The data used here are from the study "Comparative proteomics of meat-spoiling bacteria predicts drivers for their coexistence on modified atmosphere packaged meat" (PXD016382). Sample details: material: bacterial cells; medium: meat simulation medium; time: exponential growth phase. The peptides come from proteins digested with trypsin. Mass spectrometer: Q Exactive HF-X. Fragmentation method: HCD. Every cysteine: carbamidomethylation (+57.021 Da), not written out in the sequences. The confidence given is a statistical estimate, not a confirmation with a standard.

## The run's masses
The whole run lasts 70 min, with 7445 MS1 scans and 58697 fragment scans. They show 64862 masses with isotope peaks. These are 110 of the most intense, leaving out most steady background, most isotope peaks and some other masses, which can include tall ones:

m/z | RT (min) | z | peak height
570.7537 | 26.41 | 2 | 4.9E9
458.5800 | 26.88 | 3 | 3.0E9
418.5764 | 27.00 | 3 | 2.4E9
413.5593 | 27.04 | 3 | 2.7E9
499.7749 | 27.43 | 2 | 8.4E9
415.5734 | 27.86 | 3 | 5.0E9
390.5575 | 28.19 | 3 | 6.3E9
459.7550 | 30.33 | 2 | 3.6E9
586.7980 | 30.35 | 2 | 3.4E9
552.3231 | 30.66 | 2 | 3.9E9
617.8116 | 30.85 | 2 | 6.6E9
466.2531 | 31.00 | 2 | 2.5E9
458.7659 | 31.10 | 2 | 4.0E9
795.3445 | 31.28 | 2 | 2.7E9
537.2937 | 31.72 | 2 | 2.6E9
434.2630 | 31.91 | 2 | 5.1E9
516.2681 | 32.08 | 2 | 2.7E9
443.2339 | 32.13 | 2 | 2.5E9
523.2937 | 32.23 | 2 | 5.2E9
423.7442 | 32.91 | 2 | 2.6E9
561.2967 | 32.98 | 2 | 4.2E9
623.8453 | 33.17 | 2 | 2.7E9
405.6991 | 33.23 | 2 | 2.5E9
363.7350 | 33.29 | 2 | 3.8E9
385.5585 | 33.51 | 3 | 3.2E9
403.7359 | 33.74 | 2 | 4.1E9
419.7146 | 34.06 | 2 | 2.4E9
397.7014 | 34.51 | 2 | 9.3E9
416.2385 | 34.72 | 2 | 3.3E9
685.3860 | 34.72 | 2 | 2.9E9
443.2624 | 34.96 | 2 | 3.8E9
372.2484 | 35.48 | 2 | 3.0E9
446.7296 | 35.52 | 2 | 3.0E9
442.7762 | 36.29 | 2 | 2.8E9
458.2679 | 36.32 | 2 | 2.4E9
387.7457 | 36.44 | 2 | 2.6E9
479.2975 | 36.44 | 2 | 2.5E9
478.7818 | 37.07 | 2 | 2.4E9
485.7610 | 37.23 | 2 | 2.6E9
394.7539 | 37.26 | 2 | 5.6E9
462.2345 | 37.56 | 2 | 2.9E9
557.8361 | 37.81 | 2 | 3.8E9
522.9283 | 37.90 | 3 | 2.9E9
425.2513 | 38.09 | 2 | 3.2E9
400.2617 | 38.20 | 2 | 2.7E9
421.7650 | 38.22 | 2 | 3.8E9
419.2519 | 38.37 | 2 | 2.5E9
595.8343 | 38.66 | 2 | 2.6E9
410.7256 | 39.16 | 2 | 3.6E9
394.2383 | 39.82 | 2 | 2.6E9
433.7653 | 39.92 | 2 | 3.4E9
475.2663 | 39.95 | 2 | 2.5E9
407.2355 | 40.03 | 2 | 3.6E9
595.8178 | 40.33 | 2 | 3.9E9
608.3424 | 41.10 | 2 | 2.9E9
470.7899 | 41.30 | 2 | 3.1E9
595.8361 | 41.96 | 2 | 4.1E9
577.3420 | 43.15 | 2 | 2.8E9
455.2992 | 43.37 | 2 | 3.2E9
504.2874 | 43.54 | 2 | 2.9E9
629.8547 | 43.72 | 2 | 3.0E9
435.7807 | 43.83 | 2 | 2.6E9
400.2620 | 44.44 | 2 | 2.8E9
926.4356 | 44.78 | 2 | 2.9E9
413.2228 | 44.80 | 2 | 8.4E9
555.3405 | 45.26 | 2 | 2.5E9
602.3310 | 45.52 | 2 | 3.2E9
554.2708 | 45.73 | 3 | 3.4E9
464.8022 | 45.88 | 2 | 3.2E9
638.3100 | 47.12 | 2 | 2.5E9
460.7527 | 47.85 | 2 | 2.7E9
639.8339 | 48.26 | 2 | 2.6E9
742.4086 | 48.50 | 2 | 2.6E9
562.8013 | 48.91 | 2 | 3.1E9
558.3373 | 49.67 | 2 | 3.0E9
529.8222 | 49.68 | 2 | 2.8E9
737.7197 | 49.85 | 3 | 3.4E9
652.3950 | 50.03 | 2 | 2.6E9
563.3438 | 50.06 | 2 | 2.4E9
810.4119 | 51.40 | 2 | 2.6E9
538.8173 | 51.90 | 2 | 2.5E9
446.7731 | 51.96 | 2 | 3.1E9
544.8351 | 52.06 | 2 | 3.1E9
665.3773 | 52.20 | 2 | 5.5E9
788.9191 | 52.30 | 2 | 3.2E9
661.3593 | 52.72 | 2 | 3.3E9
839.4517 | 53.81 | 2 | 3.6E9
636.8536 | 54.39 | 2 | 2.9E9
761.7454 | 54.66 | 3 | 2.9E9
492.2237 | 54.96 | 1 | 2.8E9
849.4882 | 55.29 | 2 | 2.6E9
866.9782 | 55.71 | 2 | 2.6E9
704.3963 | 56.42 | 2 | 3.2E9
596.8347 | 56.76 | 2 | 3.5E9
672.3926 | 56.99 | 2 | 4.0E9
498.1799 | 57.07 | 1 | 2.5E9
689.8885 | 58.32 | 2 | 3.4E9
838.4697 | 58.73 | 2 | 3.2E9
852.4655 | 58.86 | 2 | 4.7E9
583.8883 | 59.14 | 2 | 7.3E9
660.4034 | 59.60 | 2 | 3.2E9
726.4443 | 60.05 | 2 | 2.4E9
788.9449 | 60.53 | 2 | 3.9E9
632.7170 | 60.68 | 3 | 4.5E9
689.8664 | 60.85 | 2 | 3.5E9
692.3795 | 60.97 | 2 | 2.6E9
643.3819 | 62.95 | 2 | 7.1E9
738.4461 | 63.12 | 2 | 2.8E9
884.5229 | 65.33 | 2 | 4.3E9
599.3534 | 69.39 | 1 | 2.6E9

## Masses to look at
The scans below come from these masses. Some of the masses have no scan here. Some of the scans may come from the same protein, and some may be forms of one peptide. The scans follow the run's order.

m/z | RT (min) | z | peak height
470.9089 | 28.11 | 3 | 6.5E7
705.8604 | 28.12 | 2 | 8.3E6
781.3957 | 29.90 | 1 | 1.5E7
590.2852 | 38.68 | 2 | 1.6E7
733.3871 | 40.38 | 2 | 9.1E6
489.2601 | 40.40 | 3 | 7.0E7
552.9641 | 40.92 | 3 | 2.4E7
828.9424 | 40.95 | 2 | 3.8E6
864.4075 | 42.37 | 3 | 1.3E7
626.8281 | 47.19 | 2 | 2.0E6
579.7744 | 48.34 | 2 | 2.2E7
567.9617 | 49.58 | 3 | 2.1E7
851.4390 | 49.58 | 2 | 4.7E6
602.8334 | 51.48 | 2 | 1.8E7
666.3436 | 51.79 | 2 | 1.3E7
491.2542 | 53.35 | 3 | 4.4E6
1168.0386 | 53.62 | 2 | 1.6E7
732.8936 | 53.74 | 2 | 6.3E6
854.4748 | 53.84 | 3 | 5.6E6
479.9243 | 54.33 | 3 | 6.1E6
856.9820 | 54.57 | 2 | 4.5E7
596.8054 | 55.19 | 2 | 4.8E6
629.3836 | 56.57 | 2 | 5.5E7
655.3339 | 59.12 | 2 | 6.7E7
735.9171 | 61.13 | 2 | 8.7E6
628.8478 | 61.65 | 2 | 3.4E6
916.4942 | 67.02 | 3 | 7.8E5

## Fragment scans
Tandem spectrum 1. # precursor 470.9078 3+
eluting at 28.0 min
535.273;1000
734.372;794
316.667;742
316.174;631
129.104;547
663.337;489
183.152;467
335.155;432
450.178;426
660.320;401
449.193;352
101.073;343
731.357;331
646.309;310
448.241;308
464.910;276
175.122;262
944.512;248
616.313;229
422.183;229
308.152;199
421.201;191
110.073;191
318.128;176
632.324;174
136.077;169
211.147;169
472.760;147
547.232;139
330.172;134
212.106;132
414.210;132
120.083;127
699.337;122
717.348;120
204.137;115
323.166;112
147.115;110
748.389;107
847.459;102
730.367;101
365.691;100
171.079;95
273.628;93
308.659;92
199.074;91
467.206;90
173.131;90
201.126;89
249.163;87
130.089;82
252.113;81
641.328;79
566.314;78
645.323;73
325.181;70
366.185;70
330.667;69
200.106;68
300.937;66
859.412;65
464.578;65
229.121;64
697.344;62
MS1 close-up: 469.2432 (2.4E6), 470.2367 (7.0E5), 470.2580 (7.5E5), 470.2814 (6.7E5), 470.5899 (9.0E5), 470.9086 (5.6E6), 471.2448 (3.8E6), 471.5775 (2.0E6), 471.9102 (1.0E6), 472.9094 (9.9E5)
Likeliest peptide: QSNHPIAQSICR - 0.99
From: Probable cadmium-transporting ATPase (cadA, A0A1D2K928)
Explained peaks:
101.073 → a1
110.073 → imm H
173.131 → int SI-CO
175.122 → y1
183.152 → int PI-CO
199.074 → b2-NH3
200.106 → int AQ
201.126 → int SI
211.147 → int PI
252.113 → int NH
273.628 → b5-H2O²⁺
318.128 → y2-NH3
323.166 → y5-H2O²⁺
330.172 → b6-H2O²⁺
330.667 → b6-NH3²⁺
335.155 → y2
365.691 → b7-H2O²⁺
366.185 → b7-NH3²⁺
448.241 → y3
449.193 → b4-H2O
450.178 → b4-NH3
464.910 → p-H2O³⁺
467.206 → b4
472.760 → y8²⁺
535.273 → y4
547.232 → b5-NH3
645.323 → y5-H2O
646.309 → y5-NH3
660.320 → b6-NH3
663.337 → y5
717.348 → y6-NH3
731.357 → b7-NH3
734.372 → y6
748.389 → b7
847.459 → y7
859.412 → b8-NH3
944.512 → y8

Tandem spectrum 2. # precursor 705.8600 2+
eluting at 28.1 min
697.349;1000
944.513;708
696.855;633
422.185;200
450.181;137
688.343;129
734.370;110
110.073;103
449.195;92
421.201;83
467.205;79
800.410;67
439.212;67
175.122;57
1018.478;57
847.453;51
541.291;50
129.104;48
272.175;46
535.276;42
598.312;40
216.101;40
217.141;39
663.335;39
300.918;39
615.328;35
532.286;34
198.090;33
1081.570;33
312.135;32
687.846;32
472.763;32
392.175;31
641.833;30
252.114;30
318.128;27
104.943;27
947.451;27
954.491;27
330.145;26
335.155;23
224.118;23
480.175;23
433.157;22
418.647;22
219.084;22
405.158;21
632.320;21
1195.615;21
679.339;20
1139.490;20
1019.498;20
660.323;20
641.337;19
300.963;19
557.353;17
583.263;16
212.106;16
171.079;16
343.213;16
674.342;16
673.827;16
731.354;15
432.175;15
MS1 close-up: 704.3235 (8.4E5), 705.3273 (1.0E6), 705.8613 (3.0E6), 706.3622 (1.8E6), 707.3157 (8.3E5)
The same neutral mass as scan 1, at another charge and at about the same time. The peaks in common include scan 1's y1, y2, y4, y5, y6, y7, y8 and y8²⁺.
Likeliest peptide: QSNHPIAQSICR - 0.98
From: Probable cadmium-transporting ATPase (cadA, A0A1D2K928)
Explained peaks:
110.073 → imm H
175.122 → y1
198.090 → b2-H2O
216.101 → b2
224.118 → int NH-CO
252.114 → int NH
312.135 → b3-H2O
318.128 → y2-NH3
330.145 → b3
335.155 → y2
439.212 → a4
449.195 → b4-H2O
450.181 → b4-NH3
467.205 → b4
472.763 → y8²⁺
532.286 → y9-H2O²⁺
535.276 → y4
541.291 → y9²⁺
598.312 → y10²⁺
641.833 → y11²⁺
660.323 → b6-NH3
663.335 → y5
696.855 → p-H2O²⁺
697.349 → p-NH3²⁺
731.354 → b7-NH3
734.370 → y6
847.453 → y7
944.513 → y8
1081.570 → y9
1195.615 → y10

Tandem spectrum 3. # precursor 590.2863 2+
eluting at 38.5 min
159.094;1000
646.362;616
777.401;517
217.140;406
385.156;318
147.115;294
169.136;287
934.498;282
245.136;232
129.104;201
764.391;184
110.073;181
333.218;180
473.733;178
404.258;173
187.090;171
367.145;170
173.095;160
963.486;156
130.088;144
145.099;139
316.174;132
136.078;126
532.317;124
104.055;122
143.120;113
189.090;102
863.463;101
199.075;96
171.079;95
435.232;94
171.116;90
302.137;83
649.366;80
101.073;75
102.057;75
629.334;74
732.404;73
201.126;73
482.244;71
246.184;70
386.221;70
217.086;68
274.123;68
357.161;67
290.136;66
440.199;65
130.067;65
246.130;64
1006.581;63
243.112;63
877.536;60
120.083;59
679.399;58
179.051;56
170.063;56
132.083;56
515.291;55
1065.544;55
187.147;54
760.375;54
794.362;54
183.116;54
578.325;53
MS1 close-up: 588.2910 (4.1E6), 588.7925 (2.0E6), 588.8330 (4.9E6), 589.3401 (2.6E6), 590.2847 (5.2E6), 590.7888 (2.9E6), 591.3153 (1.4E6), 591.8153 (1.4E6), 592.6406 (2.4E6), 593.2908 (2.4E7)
Likeliest peptide: ESWMNQASVK - 0.99
From: Probable cadmium-transporting ATPase (cadA, A0A1D2K928)
Explained peaks:
101.073 → imm Q
102.057 → a1
104.055 → imm M
129.104 → y1-H2O
130.088 → y1-NH3
147.115 → y1
159.094 → imm W
189.090 → a2
199.075 → b2-H2O
217.086 → b2
243.112 → int NQ
246.184 → y2
274.123 → int SW
333.218 → y3
385.156 → b3-H2O
404.258 → y4
473.733 → y8-NH3²⁺
482.244 → y8²⁺
515.291 → y5-NH3
532.317 → y5
629.334 → y6-NH3
646.362 → y6
760.375 → y7-NH3
777.401 → y7
963.486 → y8

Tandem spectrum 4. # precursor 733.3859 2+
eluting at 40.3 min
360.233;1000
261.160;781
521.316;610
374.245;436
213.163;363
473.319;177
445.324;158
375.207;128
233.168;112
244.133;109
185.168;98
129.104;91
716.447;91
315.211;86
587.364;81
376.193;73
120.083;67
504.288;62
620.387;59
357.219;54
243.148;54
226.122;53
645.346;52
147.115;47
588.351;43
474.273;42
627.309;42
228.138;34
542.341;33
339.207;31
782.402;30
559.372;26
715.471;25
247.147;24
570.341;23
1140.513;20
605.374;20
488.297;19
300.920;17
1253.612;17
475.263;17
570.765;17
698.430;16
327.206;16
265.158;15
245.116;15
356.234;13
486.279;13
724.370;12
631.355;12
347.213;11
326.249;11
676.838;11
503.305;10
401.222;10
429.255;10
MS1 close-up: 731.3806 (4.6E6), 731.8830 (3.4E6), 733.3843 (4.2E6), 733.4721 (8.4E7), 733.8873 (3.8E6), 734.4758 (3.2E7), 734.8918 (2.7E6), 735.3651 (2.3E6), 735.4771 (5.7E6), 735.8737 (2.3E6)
Likeliest peptide: IVINEDHPFRPE - 0.90
From: 2'3' and 3'5' cyclic nucleotide monophosphates phosphodiesterase involved in biofilm formation (pdeB, A0A1D2KHD5)
Explained peaks:
120.083 → imm F
185.168 → a2
213.163 → b2
245.116 → y2
326.249 → b3
401.222 → y3
570.765 → y9²⁺
627.309 → y10²⁺
645.346 → y5
676.838 → y11²⁺
782.402 → y6
1140.513 → y9
1253.612 → y10

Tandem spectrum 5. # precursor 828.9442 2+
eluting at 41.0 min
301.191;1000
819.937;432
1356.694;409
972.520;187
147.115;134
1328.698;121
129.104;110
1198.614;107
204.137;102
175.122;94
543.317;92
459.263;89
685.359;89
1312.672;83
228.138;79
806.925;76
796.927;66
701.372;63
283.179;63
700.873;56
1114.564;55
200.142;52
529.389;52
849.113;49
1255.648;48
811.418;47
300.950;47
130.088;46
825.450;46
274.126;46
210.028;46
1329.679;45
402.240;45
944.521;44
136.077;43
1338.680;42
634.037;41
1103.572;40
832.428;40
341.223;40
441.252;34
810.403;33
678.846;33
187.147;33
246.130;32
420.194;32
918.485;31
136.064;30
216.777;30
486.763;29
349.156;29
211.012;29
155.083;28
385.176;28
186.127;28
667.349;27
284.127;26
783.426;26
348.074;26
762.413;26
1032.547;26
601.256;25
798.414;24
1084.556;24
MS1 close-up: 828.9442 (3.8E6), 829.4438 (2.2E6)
Likeliest peptide: CLIRPANFPEGTPGK - 0.99
From: 2'3' and 3'5' cyclic nucleotide monophosphates phosphodiesterase involved in biofilm formation (pdeB, A0A1D2KHD5)
Explained peaks:
129.104 → y1-H2O
130.088 → y1-NH3
147.115 → y1
155.083 → int PG
186.127 → y2-H2O
204.137 → y2
246.130 → a2
274.126 → b2
283.179 → y3-H2O
284.127 → int PEG
301.191 → y3
385.176 → int PEGT
402.240 → y4
441.252 → y5-H2O
459.263 → y5
486.763 → b8²⁺
543.317 → b4
667.349 → y7-H2O
678.846 → b12²⁺
685.359 → y7
819.937 → p-H2O²⁺
825.450 → b7
832.428 → y8
944.521 → a8
972.520 → b8
1114.564 → y11
1198.614 → b10
1255.648 → b11
1328.698 → a12
1338.680 → b12-H2O
1356.694 → b12

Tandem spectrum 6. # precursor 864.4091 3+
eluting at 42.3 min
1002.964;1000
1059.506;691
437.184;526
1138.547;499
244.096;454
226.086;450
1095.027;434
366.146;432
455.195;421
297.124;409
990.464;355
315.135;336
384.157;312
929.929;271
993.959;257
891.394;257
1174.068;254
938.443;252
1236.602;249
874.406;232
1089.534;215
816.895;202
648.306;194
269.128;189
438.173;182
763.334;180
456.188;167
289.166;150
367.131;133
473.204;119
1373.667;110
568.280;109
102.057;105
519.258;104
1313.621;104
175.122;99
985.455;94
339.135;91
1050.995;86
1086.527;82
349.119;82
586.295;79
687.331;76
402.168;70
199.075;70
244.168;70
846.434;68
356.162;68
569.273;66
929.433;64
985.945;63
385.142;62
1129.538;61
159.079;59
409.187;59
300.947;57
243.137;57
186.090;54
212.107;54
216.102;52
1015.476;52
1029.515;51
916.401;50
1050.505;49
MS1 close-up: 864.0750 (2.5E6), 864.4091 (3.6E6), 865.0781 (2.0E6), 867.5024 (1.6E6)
Likeliest peptide: no confident match

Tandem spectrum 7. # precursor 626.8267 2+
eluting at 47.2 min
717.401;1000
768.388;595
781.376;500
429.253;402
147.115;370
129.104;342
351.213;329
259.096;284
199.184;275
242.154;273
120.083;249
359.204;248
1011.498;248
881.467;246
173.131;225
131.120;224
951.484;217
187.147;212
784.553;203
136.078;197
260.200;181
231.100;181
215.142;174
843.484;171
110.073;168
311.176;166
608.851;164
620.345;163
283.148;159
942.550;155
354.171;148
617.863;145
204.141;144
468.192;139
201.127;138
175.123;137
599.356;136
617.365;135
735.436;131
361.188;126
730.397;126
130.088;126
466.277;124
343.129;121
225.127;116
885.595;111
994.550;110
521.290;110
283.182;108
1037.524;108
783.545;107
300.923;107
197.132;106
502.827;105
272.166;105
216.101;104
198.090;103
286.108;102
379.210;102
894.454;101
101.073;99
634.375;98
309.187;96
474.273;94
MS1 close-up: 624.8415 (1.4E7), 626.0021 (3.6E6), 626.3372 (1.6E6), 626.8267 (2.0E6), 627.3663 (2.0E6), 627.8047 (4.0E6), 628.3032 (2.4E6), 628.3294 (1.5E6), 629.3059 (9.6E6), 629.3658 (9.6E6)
Likeliest peptide: EELISEEYLK - 0.99
From: Uncharacterized protein (CNY62_01370, A0A1D2LTE6)
Explained peaks:
129.104 → y1-H2O
130.088 → y1-NH3
136.078 → imm Y
147.115 → y1
231.100 → a2
259.096 → b2
260.200 → y2
354.171 → b3-H2O
768.388 → y6
881.467 → y7
994.550 → y8
Likely interfering peptide: ALGHAAITLTNVPGSTLSR (3+, m/z 627.03): y1 175.123, b3 242.154, b6 521.290, y6 620.345, b7 634.375, y7 717.401

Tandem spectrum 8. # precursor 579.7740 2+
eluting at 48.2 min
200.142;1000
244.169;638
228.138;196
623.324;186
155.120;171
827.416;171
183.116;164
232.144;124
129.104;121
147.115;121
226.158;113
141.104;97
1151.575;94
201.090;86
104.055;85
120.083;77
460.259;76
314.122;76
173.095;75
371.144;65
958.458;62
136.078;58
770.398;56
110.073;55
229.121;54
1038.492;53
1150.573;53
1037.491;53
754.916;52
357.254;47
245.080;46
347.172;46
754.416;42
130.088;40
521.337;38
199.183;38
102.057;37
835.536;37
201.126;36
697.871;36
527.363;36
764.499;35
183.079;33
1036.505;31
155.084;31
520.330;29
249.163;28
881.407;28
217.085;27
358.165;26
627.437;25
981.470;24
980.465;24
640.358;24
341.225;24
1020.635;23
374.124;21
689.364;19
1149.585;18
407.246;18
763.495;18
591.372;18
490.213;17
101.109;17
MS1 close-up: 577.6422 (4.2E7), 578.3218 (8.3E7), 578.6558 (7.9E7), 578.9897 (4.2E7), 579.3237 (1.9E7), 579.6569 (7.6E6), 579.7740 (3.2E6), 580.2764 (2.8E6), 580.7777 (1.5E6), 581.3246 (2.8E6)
Likeliest peptide: EAMGFYLDGR - 0.99
From: 2'3' and 3'5' cyclic nucleotide monophosphates phosphodiesterase involved in biofilm formation (pdeB, A0A1D2KHD5)
Explained peaks:
102.057 → a1
104.055 → imm M
120.083 → imm F
136.078 → imm Y
173.095 → a2
183.079 → b2-H2O
201.090 → b2
232.144 → y2
314.122 → b3-H2O
347.172 → y3
371.144 → b4-H2O
460.259 → y4
623.324 → y5
770.398 → y6
827.416 → y7
958.458 → y8
Likely interfering peptide: NILDEENAAHVGIIPK (3+, m/z 578.32): y1 147.115, b2 228.138, y2 244.169, b3 341.225, y3 357.254, y5 527.363, y7 763.495

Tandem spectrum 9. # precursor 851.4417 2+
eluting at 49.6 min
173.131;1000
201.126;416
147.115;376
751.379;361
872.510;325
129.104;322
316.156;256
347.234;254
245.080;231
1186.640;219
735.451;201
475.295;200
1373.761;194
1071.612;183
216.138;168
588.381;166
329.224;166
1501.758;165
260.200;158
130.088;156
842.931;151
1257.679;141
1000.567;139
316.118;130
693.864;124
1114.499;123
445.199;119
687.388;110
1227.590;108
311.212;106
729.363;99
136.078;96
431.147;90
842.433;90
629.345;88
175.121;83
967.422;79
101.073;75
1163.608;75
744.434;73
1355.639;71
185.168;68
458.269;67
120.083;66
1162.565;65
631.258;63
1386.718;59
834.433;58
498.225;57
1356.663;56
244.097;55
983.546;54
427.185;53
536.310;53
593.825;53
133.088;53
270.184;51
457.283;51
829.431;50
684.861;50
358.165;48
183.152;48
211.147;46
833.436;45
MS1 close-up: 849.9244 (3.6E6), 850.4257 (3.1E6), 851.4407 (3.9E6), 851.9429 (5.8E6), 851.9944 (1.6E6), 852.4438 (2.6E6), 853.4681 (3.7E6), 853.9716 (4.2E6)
Likeliest peptide: TVDEADAQHFIQSIK - 0.99
From: Putative translation regulator (yvyE, A0A1D2LSU4)
Explained peaks:
101.073 → imm Q
120.083 → imm F
129.104 → y1-H2O
130.088 → y1-NH3
147.115 → y1
173.131 → a2
201.126 → b2
245.080 → int DE
260.200 → y2
316.118 → int DEA
316.156 → b3
329.224 → y3-H2O
347.234 → y3
427.185 → b4-H2O
431.147 → int DEAD
445.199 → b4
457.283 → y4-H2O
458.269 → y4-NH3
475.295 → y4
498.225 → b5-H2O
536.310 → y9²⁺
588.381 → y5
593.825 → y10²⁺
629.345 → y11²⁺
684.861 → y12-H2O²⁺
693.864 → y12²⁺
735.451 → y6
751.379 → y13²⁺
842.433 → p-H2O²⁺
842.931 → p-NH3²⁺
872.510 → y7
967.422 → b9
983.546 → y8-NH3
1000.567 → y8
1071.612 → y9
1114.499 → b10
1186.640 → y10
1227.590 → b11
1257.679 → y11
1355.639 → b12
1386.718 → y12
1501.758 → y13

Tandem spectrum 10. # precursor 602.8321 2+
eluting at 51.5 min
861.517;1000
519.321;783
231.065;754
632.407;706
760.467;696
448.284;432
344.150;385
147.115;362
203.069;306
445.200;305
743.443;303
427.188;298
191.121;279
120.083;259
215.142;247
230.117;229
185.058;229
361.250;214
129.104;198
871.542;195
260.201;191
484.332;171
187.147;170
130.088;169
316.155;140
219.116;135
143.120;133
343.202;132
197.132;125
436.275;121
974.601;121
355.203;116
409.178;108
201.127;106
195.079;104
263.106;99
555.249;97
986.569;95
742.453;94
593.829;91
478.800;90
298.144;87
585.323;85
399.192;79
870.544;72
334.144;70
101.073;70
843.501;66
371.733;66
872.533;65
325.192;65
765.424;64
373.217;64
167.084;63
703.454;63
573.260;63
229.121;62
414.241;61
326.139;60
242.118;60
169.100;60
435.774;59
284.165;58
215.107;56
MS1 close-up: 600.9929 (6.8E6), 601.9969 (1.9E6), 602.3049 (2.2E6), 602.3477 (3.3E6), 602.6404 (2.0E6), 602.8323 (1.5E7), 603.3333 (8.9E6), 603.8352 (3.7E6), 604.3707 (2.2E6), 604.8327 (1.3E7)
Likeliest peptide: DDLTQIASTIK - 0.99
From: Probable cadmium-transporting ATPase (cadA, A0A1D2K928)
Explained peaks:
101.073 → imm Q
129.104 → y1-H2O
130.088 → y1-NH3
147.115 → y1
187.147 → int LT-CO
197.132 → int LT-H2O
201.127 → int DL-CO
203.069 → a2
215.142 → int LT
229.121 → int DL
230.117 → int TQ
231.065 → b2
260.201 → y2
316.155 → a3
325.192 → int LTQ-H2O
326.139 → b3-H2O
343.202 → int LTQ
344.150 → b3
361.250 → y3
371.733 → y7-H2O²⁺
414.241 → int TQIA
427.188 → b4-H2O
445.200 → b4
448.284 → y4
478.800 → y9-H2O²⁺
519.321 → y5
555.249 → b5-H2O
573.260 → b5
593.829 → p-H2O²⁺
632.407 → y6
742.453 → y7-H2O
743.443 → y7-NH3
760.467 → y7
843.501 → y8-H2O
861.517 → y8
974.601 → y9

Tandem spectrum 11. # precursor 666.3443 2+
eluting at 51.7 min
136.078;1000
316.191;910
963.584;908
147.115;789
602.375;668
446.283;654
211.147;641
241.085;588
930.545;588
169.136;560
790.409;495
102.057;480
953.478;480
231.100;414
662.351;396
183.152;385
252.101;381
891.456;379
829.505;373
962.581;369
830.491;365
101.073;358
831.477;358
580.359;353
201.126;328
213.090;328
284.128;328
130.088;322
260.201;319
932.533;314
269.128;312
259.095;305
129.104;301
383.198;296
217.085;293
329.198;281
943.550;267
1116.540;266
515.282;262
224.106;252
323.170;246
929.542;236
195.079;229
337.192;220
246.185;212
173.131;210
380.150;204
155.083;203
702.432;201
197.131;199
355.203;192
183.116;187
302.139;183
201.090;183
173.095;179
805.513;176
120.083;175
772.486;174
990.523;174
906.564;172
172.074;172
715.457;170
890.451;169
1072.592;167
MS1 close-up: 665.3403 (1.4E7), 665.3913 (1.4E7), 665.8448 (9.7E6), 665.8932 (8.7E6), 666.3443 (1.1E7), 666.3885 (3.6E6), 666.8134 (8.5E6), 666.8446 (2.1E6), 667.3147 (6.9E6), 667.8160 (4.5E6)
Likeliest peptide: EEENGGIGVWLK as its M+1 isotope - 0.99
From: DUF910 domain-containing protein (yqgQ, A0A1D2KQ53)
Explained peaks:
102.057 → a1
129.104 → y1-H2O
130.088 → y1-NH3
147.115 → y1
231.100 → a2
241.085 → b2-H2O
259.095 → b2
260.201 → y2
446.283 → y3
602.375 → y5
715.457 → y6
772.486 → y7
829.505 → y8
943.550 → y9
1072.592 → y10

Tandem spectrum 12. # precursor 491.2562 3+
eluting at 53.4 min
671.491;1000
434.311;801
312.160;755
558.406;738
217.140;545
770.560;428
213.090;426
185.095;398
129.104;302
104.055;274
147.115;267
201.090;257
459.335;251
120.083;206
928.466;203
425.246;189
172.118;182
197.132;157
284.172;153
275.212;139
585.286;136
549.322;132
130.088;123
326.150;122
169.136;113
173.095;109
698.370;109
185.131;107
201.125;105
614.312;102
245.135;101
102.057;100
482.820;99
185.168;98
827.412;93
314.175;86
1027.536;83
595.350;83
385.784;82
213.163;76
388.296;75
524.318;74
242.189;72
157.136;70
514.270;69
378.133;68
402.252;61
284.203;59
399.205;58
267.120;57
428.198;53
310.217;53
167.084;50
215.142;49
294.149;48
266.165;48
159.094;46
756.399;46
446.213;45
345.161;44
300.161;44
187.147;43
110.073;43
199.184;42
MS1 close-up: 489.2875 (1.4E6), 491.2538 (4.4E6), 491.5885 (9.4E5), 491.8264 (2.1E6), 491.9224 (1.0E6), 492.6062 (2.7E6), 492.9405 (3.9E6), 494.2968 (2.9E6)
Likeliest peptide: MLAEVTELWDHK - 0.99
From: DUF910 domain-containing protein (yqgQ, A0A1D2KQ53)
Explained peaks:
102.057 → imm E
104.055 → imm M
110.073 → imm H
129.104 → y1-H2O
130.088 → y1-NH3
147.115 → y1
159.094 → imm W
217.140 → a2
245.135 → b2
266.165 → y2-H2O
284.172 → y2
300.161 → int AEV
314.175 → int LAE
399.205 → y3
514.270 → y8²⁺
585.286 → y4
614.312 → y10²⁺
698.370 → y5
827.412 → y6
928.466 → y7
1027.536 → y8

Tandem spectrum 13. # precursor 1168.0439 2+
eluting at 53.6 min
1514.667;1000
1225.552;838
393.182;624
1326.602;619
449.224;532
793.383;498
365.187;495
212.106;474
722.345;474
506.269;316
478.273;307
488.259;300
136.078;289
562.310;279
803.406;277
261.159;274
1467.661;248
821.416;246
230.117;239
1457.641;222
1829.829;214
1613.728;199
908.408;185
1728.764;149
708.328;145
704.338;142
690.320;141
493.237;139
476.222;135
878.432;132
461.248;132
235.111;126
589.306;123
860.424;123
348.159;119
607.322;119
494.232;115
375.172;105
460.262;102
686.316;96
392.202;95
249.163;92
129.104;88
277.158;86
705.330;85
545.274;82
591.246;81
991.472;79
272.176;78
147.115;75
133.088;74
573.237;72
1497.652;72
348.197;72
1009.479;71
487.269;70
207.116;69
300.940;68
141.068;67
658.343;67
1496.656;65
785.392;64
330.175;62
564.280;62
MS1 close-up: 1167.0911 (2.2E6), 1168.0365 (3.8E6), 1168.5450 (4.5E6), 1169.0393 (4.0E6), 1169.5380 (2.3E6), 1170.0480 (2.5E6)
Likeliest peptide: GTAYITDVGMTGPYDACLGMNK - 0.99
From: 2'3' and 3'5' cyclic nucleotide monophosphates phosphodiesterase involved in biofilm formation (pdeB, A0A1D2KHD5)
Explained peaks:
129.104 → y1-H2O
136.078 → imm Y
141.068 → b2-H2O
147.115 → y1
207.116 → int AY-CO
212.106 → b3-H2O
230.117 → b3
235.111 → int AY
249.163 → int YI-CO
261.159 → y2
277.158 → int YI
348.197 → int AYI
365.187 → a4
375.172 → b4-H2O
392.202 → y3
393.182 → b4
449.224 → y4
478.273 → a5
488.259 → b5-H2O
493.237 → int YITD
506.269 → b5
562.310 → y5
589.306 → b6-H2O
607.322 → b6
704.338 → b7-H2O
722.345 → b7
793.383 → y7
803.406 → b8-H2O
821.416 → b8
860.424 → b9-H2O
878.432 → b9
908.408 → y8
991.472 → b10-H2O
1009.479 → b10
1225.552 → y11
1326.602 → y12
1457.641 → y13
1496.656 → y14-H2O
1497.652 → y14-NH3
1514.667 → y14
1613.728 → b16
1728.764 → y16
1829.829 → y17

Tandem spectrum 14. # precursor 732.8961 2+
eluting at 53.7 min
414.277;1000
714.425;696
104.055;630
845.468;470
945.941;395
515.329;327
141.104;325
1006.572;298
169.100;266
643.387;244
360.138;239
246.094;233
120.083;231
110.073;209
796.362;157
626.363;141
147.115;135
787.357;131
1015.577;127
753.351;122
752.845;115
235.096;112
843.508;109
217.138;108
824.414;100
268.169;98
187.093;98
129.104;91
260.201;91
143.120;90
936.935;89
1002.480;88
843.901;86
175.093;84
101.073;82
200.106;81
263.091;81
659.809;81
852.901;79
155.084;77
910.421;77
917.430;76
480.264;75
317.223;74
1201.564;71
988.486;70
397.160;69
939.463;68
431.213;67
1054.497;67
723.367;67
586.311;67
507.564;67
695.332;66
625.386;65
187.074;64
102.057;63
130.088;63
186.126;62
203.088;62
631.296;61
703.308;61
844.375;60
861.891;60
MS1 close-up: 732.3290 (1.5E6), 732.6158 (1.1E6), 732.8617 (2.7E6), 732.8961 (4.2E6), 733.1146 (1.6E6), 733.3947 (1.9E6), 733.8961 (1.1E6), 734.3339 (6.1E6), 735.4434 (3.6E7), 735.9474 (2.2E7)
Likeliest peptide: MNNVYDVQQLLK - 0.90
From: DUF910 domain-containing protein (yqgQ, A0A1D2KQ53)
Explained peaks:
101.073 → imm Q
104.055 → imm M
129.104 → y1-H2O
130.088 → y1-NH3
147.115 → y1
246.094 → b2
260.201 → y2
360.138 → b3
843.508 → y7
1006.572 → y8
Likely interfering peptide: MMFDGSSIDGFTR (2+, m/z 732.33): b2 263.091, y4 480.264, y9 939.463, y10 1054.497, y11 1201.564

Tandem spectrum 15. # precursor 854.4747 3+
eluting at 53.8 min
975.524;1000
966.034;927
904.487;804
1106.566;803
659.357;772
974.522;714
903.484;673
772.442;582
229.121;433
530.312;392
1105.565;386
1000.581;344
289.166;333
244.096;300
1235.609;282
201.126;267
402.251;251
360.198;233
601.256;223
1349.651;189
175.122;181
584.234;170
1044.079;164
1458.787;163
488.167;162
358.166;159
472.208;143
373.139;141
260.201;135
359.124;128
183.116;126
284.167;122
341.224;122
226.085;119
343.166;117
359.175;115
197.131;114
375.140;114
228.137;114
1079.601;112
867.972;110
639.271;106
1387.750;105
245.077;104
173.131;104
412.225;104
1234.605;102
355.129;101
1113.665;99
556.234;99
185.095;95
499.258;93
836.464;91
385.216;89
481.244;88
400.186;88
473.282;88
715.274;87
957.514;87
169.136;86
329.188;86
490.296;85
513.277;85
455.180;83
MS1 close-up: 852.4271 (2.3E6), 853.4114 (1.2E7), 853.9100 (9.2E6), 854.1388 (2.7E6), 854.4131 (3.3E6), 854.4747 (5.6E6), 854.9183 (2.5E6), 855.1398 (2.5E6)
Likeliest peptide: ISTTAGVPVYIANCLPADKVTEIK as its M+1 isotope - 0.90
From: Probable cadmium-transporting ATPase (cadA, A0A1D2K928)
Explained peaks:
173.131 → a2
183.116 → b2-H2O
201.126 → b2
260.201 → y2
284.167 → b3-H2O
385.216 → b4-H2O
490.296 → y4
513.277 → b6-H2O
867.972 → y15²⁺
957.514 → y17-NH3²⁺
966.034 → y17²⁺
1000.581 → y9
1044.079 → y19²⁺
1079.601 → y20²⁺
1113.665 → y10
1387.750 → y12
1458.787 → y13

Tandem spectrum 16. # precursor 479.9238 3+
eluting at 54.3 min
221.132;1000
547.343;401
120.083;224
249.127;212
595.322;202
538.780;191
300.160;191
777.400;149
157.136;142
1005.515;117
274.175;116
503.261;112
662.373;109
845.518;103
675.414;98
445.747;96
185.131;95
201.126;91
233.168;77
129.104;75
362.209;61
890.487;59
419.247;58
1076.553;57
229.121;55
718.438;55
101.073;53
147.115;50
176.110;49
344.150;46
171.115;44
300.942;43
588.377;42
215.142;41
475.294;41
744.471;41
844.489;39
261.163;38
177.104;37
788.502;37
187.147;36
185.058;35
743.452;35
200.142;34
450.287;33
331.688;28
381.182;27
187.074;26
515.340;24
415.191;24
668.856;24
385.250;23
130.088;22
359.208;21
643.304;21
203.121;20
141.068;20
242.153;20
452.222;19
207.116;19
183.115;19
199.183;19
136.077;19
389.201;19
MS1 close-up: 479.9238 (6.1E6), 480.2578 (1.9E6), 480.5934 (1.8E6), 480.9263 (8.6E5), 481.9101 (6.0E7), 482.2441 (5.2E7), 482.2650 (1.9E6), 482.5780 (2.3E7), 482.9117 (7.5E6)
Likeliest peptide: TFLADLDDPFRK - 0.99
From: 2'3' and 3'5' cyclic nucleotide monophosphates phosphodiesterase involved in biofilm formation (pdeB, A0A1D2KHD5)
Explained peaks:
120.083 → imm F
129.104 → y1-H2O
130.088 → y1-NH3
147.115 → y1
157.136 → int LA-CO
185.131 → int LA
187.074 → int AD
201.126 → int DL-CO
221.132 → a2
229.121 → int DL
233.168 → int FL-CO
249.127 → b2
261.163 → int FL
274.175 → y4²⁺
300.160 → int LAD
331.688 → y5²⁺
344.150 → int DLD
362.209 → b3
389.201 → y6²⁺
415.191 → int ADLD
445.747 → y7²⁺
450.287 → y3
503.261 → y8²⁺
538.780 → y9²⁺
547.343 → y4
595.322 → y10²⁺
662.373 → y5
668.856 → y11²⁺
777.400 → y6
890.487 → y7
1005.515 → y8
1076.553 → y9

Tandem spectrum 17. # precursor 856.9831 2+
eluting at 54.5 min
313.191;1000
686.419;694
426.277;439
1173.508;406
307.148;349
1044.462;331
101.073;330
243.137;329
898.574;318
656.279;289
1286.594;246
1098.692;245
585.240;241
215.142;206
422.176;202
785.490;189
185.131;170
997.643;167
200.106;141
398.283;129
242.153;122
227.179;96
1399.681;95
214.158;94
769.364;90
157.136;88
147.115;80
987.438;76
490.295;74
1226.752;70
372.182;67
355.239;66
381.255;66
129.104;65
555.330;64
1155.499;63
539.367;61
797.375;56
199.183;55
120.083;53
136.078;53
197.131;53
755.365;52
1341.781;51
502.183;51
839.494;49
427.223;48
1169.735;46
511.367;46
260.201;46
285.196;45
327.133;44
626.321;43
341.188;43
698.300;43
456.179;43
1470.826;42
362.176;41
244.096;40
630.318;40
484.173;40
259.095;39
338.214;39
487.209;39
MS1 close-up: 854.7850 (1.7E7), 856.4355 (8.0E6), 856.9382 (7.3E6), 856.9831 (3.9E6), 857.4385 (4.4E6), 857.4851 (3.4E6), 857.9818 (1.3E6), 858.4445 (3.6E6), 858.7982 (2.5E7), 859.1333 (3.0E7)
Likeliest peptide: IEEDGATVLVPVTELK - 0.99
From: Probable cadmium-transporting ATPase (cadA, A0A1D2K928)
Explained peaks:
129.104 → y1-H2O
147.115 → y1
215.142 → a2
243.137 → b2
244.096 → int DGA
260.201 → y2
372.182 → b3
427.223 → int PVTE
487.209 → b4
490.295 → y4
686.419 → y6
785.490 → y7
797.375 → b8-H2O
898.574 → y8
997.643 → y9
1098.692 → y10
1169.735 → y11
1226.752 → y12
1341.781 → y13
1470.826 → y14
Likely interfering peptide: IAQLIEGMSIAYDCK (2+, m/z 856.44): b2 185.131, y2 307.148, b3 313.191, y3 422.176, b4 426.277, b5 539.367, y4 585.240, y5 656.279, y6 769.364, y8 987.438, y9 1044.462, y10 1173.508, y11 1286.594, y12 1399.681

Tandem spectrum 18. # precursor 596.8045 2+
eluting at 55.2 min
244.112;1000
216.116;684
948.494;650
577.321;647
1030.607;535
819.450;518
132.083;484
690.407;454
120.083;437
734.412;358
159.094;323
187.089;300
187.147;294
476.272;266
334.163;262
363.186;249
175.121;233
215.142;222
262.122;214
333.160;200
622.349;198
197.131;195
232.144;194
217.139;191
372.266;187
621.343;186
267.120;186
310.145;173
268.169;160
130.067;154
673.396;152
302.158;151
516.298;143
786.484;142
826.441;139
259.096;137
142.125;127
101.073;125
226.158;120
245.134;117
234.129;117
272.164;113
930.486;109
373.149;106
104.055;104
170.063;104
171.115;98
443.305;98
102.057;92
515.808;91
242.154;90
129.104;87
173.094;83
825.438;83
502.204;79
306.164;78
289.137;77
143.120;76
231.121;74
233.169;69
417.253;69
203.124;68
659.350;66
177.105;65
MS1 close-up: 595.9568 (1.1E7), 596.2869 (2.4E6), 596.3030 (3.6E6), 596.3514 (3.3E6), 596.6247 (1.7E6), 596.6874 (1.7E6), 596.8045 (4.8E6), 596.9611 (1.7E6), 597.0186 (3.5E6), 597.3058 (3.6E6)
Likeliest peptide: GWEELTLMGR as its M+1 isotope - 0.99
From: DNA alkylation repair protein (CNY62_05125, A0A291BXL2)
Explained peaks:
102.057 → imm E
104.055 → imm M
159.094 → imm W
175.121 → y1
187.147 → int LT-CO
197.131 → int LT-H2O
215.142 → int LT
216.116 → a2
217.139 → int LM-CO
232.144 → y2
244.112 → b2
245.134 → int LM
259.096 → int EE
302.158 → int LMG
363.186 → y3
476.272 → y4
502.204 → b4
577.321 → y5
690.407 → y6
819.450 → y7
930.486 → y8-H2O
948.494 → y8

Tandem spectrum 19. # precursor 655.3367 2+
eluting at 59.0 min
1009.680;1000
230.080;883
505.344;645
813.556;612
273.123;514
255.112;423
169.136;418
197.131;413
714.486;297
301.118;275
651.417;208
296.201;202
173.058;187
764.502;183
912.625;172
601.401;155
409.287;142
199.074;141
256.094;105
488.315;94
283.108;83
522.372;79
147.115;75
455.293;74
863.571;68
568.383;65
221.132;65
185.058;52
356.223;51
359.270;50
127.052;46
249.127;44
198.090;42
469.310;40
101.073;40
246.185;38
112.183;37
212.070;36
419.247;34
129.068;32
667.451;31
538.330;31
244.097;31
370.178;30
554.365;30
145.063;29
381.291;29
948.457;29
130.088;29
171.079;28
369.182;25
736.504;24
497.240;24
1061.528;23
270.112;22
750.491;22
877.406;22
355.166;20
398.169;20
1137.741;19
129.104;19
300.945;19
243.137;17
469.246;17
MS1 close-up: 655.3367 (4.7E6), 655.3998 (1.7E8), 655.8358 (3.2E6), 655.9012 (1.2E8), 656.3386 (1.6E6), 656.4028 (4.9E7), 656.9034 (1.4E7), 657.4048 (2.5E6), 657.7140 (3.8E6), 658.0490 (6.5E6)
Relative to scan 16, the neutral mass is about 128.09 Da lighter. The peaks in common include that scan's b2. Moved by the same mass: scan 16's y4 to 419.247 (y3 here), y8 to 877.406 (y7 here), y9 to 948.457 (y8 here).
Likeliest peptide: TFLADLDDPFR - 0.90
From: 2'3' and 3'5' cyclic nucleotide monophosphates phosphodiesterase involved in biofilm formation (pdeB, A0A1D2KHD5)
Explained peaks:
221.132 → a2
249.127 → b2
419.247 → y3
877.406 → y7
948.457 → y8
1061.528 → y9
Likely interfering peptide: GDGAPVVIIELVK (2+, m/z 655.40): y1 147.115, b2 173.058, b3 230.080, y2 246.185, b4 301.118, y3 359.270, y4 488.315, b6 497.240, y5 601.401, y6 714.486, y7 813.556, y8 912.625, y9 1009.680, y11 1137.741

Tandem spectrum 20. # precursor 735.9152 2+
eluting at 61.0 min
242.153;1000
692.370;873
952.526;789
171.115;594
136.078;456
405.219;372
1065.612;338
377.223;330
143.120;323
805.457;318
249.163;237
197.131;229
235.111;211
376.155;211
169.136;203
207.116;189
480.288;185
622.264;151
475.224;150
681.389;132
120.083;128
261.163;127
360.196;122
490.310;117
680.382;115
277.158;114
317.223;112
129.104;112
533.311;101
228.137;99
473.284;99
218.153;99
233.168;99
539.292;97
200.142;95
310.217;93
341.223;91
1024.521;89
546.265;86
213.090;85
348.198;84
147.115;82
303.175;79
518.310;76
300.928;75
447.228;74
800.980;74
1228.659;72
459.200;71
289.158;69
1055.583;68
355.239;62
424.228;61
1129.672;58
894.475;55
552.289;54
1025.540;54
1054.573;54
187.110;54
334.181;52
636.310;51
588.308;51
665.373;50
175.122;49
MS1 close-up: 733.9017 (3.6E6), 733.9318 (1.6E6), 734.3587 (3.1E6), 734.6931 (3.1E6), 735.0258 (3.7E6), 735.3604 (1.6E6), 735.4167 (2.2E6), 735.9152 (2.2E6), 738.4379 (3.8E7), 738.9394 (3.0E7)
Likeliest peptide: GLAYIFLPDYVAK as its M+1 isotope - 0.99
From: DNA alkylation repair protein (CNY62_05125, A0A291BXL2)
Explained peaks:
120.083 → imm F
129.104 → y1-H2O
136.078 → imm Y
143.120 → a2
147.115 → y1
171.115 → b2
200.142 → y2-H2O
207.116 → int AY-CO
213.090 → int PD
218.153 → y2
233.168 → int IF-CO
235.111 → int AY
242.153 → b3
249.163 → int YI-CO
261.163 → int IF
277.158 → int YI
317.223 → y3
334.181 → int YVA
348.198 → int LAY
376.155 → int PDY
377.223 → a4
405.219 → b4
424.228 → int YIF
475.224 → int PDYV
480.288 → y4
490.310 → a5
518.310 → b5
533.311 → y9²⁺
546.265 → int PDYVA
665.373 → b6
692.370 → y6
805.457 → y7
952.526 → y8
1065.612 → y9

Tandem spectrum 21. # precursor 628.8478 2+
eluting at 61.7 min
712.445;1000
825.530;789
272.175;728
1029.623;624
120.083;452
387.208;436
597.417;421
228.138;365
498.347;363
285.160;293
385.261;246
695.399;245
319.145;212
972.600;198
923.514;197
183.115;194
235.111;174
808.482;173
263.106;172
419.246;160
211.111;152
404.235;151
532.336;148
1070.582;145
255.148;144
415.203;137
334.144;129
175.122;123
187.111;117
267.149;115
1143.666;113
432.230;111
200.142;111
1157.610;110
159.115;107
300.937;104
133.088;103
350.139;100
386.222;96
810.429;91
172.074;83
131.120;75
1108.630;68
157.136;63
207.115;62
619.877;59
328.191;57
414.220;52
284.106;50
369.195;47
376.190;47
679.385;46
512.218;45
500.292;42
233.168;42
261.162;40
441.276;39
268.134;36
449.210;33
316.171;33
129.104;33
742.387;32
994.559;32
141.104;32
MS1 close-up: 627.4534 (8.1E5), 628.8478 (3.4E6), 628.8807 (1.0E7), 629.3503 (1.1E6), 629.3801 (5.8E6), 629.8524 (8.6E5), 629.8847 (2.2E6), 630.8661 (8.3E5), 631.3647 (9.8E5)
Likeliest peptide: VSFDLYLFPR - 0.99
From: DUF420 domain-containing protein (CNY62_03885, A0A1D2LN31)
Explained peaks:
120.083 → imm F
159.115 → a2
175.122 → y1
187.111 → b2
255.148 → y2-NH3
272.175 → y2
316.171 → b3-H2O
350.139 → int SFD
376.190 → int FDL
419.246 → y3
449.210 → b4
532.336 → y4
695.399 → y5
808.482 → y6
923.514 → y7
1070.582 → y8
1157.610 → y9
Likely interfering peptide: LNGFIDVLIPR (2+, m/z 628.88): b2 228.138, b3 285.160, y3 385.261, b4 432.230, y4 498.347, y5 597.417, y6 712.445, y7 825.530, y8 972.600, y9 1029.623, y10 1143.666

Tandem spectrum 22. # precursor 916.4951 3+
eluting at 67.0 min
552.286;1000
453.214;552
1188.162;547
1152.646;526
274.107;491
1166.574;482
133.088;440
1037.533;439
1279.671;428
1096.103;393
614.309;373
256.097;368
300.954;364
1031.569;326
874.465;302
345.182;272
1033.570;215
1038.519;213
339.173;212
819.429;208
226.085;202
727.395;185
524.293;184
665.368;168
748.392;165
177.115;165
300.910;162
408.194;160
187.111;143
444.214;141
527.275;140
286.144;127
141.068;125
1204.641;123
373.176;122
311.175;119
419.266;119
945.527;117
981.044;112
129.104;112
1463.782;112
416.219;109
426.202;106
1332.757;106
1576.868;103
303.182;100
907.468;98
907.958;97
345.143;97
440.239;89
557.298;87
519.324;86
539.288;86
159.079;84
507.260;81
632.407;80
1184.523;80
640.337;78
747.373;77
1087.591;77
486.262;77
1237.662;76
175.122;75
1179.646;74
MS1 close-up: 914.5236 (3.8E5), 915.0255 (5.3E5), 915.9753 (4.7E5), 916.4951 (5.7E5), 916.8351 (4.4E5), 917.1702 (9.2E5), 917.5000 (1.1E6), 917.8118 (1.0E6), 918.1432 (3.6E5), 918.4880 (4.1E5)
Likeliest peptide: GTDVALETADVVLMKDDLTQIASTIK - 0.99
From: Probable cadmium-transporting ATPase (cadA, A0A1D2K928)
Explained peaks:
129.104 → y1-H2O
141.068 → b2-H2O
159.079 → b2
256.097 → b3-H2O
274.107 → b3
286.144 → int DVA
345.182 → a4
373.176 → b4
416.219 → a5
426.202 → b5-H2O
444.214 → b5
519.324 → y5
539.288 → b6-H2O
557.298 → b6
632.407 → y6
945.527 → y17²⁺
981.044 → y18²⁺
1031.569 → y19²⁺
1087.591 → y20-NH3²⁺
1096.103 → y20²⁺
1152.646 → y21²⁺
1179.646 → y22-NH3²⁺
1188.162 → y22²⁺
1204.641 → y11
1332.757 → y12
1463.782 → y13
1576.868 → y14

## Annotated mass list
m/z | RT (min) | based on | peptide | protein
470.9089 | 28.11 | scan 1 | QSNHPIAQSICR | cadA
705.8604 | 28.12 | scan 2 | QSNHPIAQSICR | cadA
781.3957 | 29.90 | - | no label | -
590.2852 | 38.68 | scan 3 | ESWMNQASVK | cadA
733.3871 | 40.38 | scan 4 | IVINEDHPFRPE | pdeB
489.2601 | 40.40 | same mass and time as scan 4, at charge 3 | IVINEDHPFRPE | pdeB
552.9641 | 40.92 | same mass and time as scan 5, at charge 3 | CLIRPANFPEGTPGK | pdeB
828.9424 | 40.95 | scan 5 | CLIRPANFPEGTPGK | pdeB
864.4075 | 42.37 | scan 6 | no label | -
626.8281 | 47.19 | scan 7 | EELISEEYLK | Uncharacterized protein (A0A1D2LTE6)
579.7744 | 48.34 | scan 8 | EAMGFYLDGR | pdeB
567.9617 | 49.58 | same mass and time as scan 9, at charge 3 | TVDEADAQHFIQSIK | yvyE
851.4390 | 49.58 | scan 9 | TVDEADAQHFIQSIK | yvyE
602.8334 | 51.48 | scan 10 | DDLTQIASTIK | cadA
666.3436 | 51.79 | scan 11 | EEENGGIGVWLK as its M+1 isotope | yqgQ
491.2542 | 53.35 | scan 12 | MLAEVTELWDHK | yqgQ
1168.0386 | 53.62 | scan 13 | GTAYITDVGMTGPYDACLGMNK | pdeB
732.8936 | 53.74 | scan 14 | MNNVYDVQQLLK | yqgQ
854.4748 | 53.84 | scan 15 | ISTTAGVPVYIANCLPADKVTEIK as its M+1 isotope | cadA
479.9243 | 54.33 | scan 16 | TFLADLDDPFRK | pdeB
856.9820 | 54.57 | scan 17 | IEEDGATVLVPVTELK | cadA
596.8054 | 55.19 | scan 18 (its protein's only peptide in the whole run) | GWEELTLMGR as its M+1 isotope | DNA alkylation repair protein (A0A291BXL2) (rests on one peptide)
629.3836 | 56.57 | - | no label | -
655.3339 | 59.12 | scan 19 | TFLADLDDPFR | pdeB
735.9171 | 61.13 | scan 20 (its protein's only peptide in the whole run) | GLAYIFLPDYVAK as its M+1 isotope | DNA alkylation repair protein (A0A291BXL2) (rests on one peptide)
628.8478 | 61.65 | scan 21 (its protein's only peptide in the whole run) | VSFDLYLFPR | DUF420 domain-containing protein (A0A1D2LN31) (rests on one peptide)
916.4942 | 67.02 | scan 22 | GTDVALETADVVLMKDDLTQIASTIK | cadA

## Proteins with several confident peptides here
- Scans 1, 2, 3, 10, 15, 17 and 22: 6 peptides of Probable cadmium-transporting ATPase (cadA, A0A1D2K928). These scans cover residues 128-143, 359-370, 407-416, 484-507 and 541-566 of its 626 residues.
- Scans 4, 5, 8, 13, 16 and 19: 6 peptides of 2'3' and 3'5' cyclic nucleotide monophosphates phosphodiesterase involved in biofilm formation (pdeB, A0A1D2KHD5). These scans cover residues 84-98, 119-130, 158-167, 189-210 and 255-266 of its 266 residues.
- Scans 11, 12 and 14: 3 peptides of DUF910 domain-containing protein (yqgQ, A0A1D2KQ53). These scans cover residues 1-12, 30-41 and 61-72 of its 73 residues.
- Scans 18 and 20: 2 peptides of DNA alkylation repair protein (CNY62_05125, A0A291BXL2). These scans cover residues 40-49 and 82-94 of its 365 residues.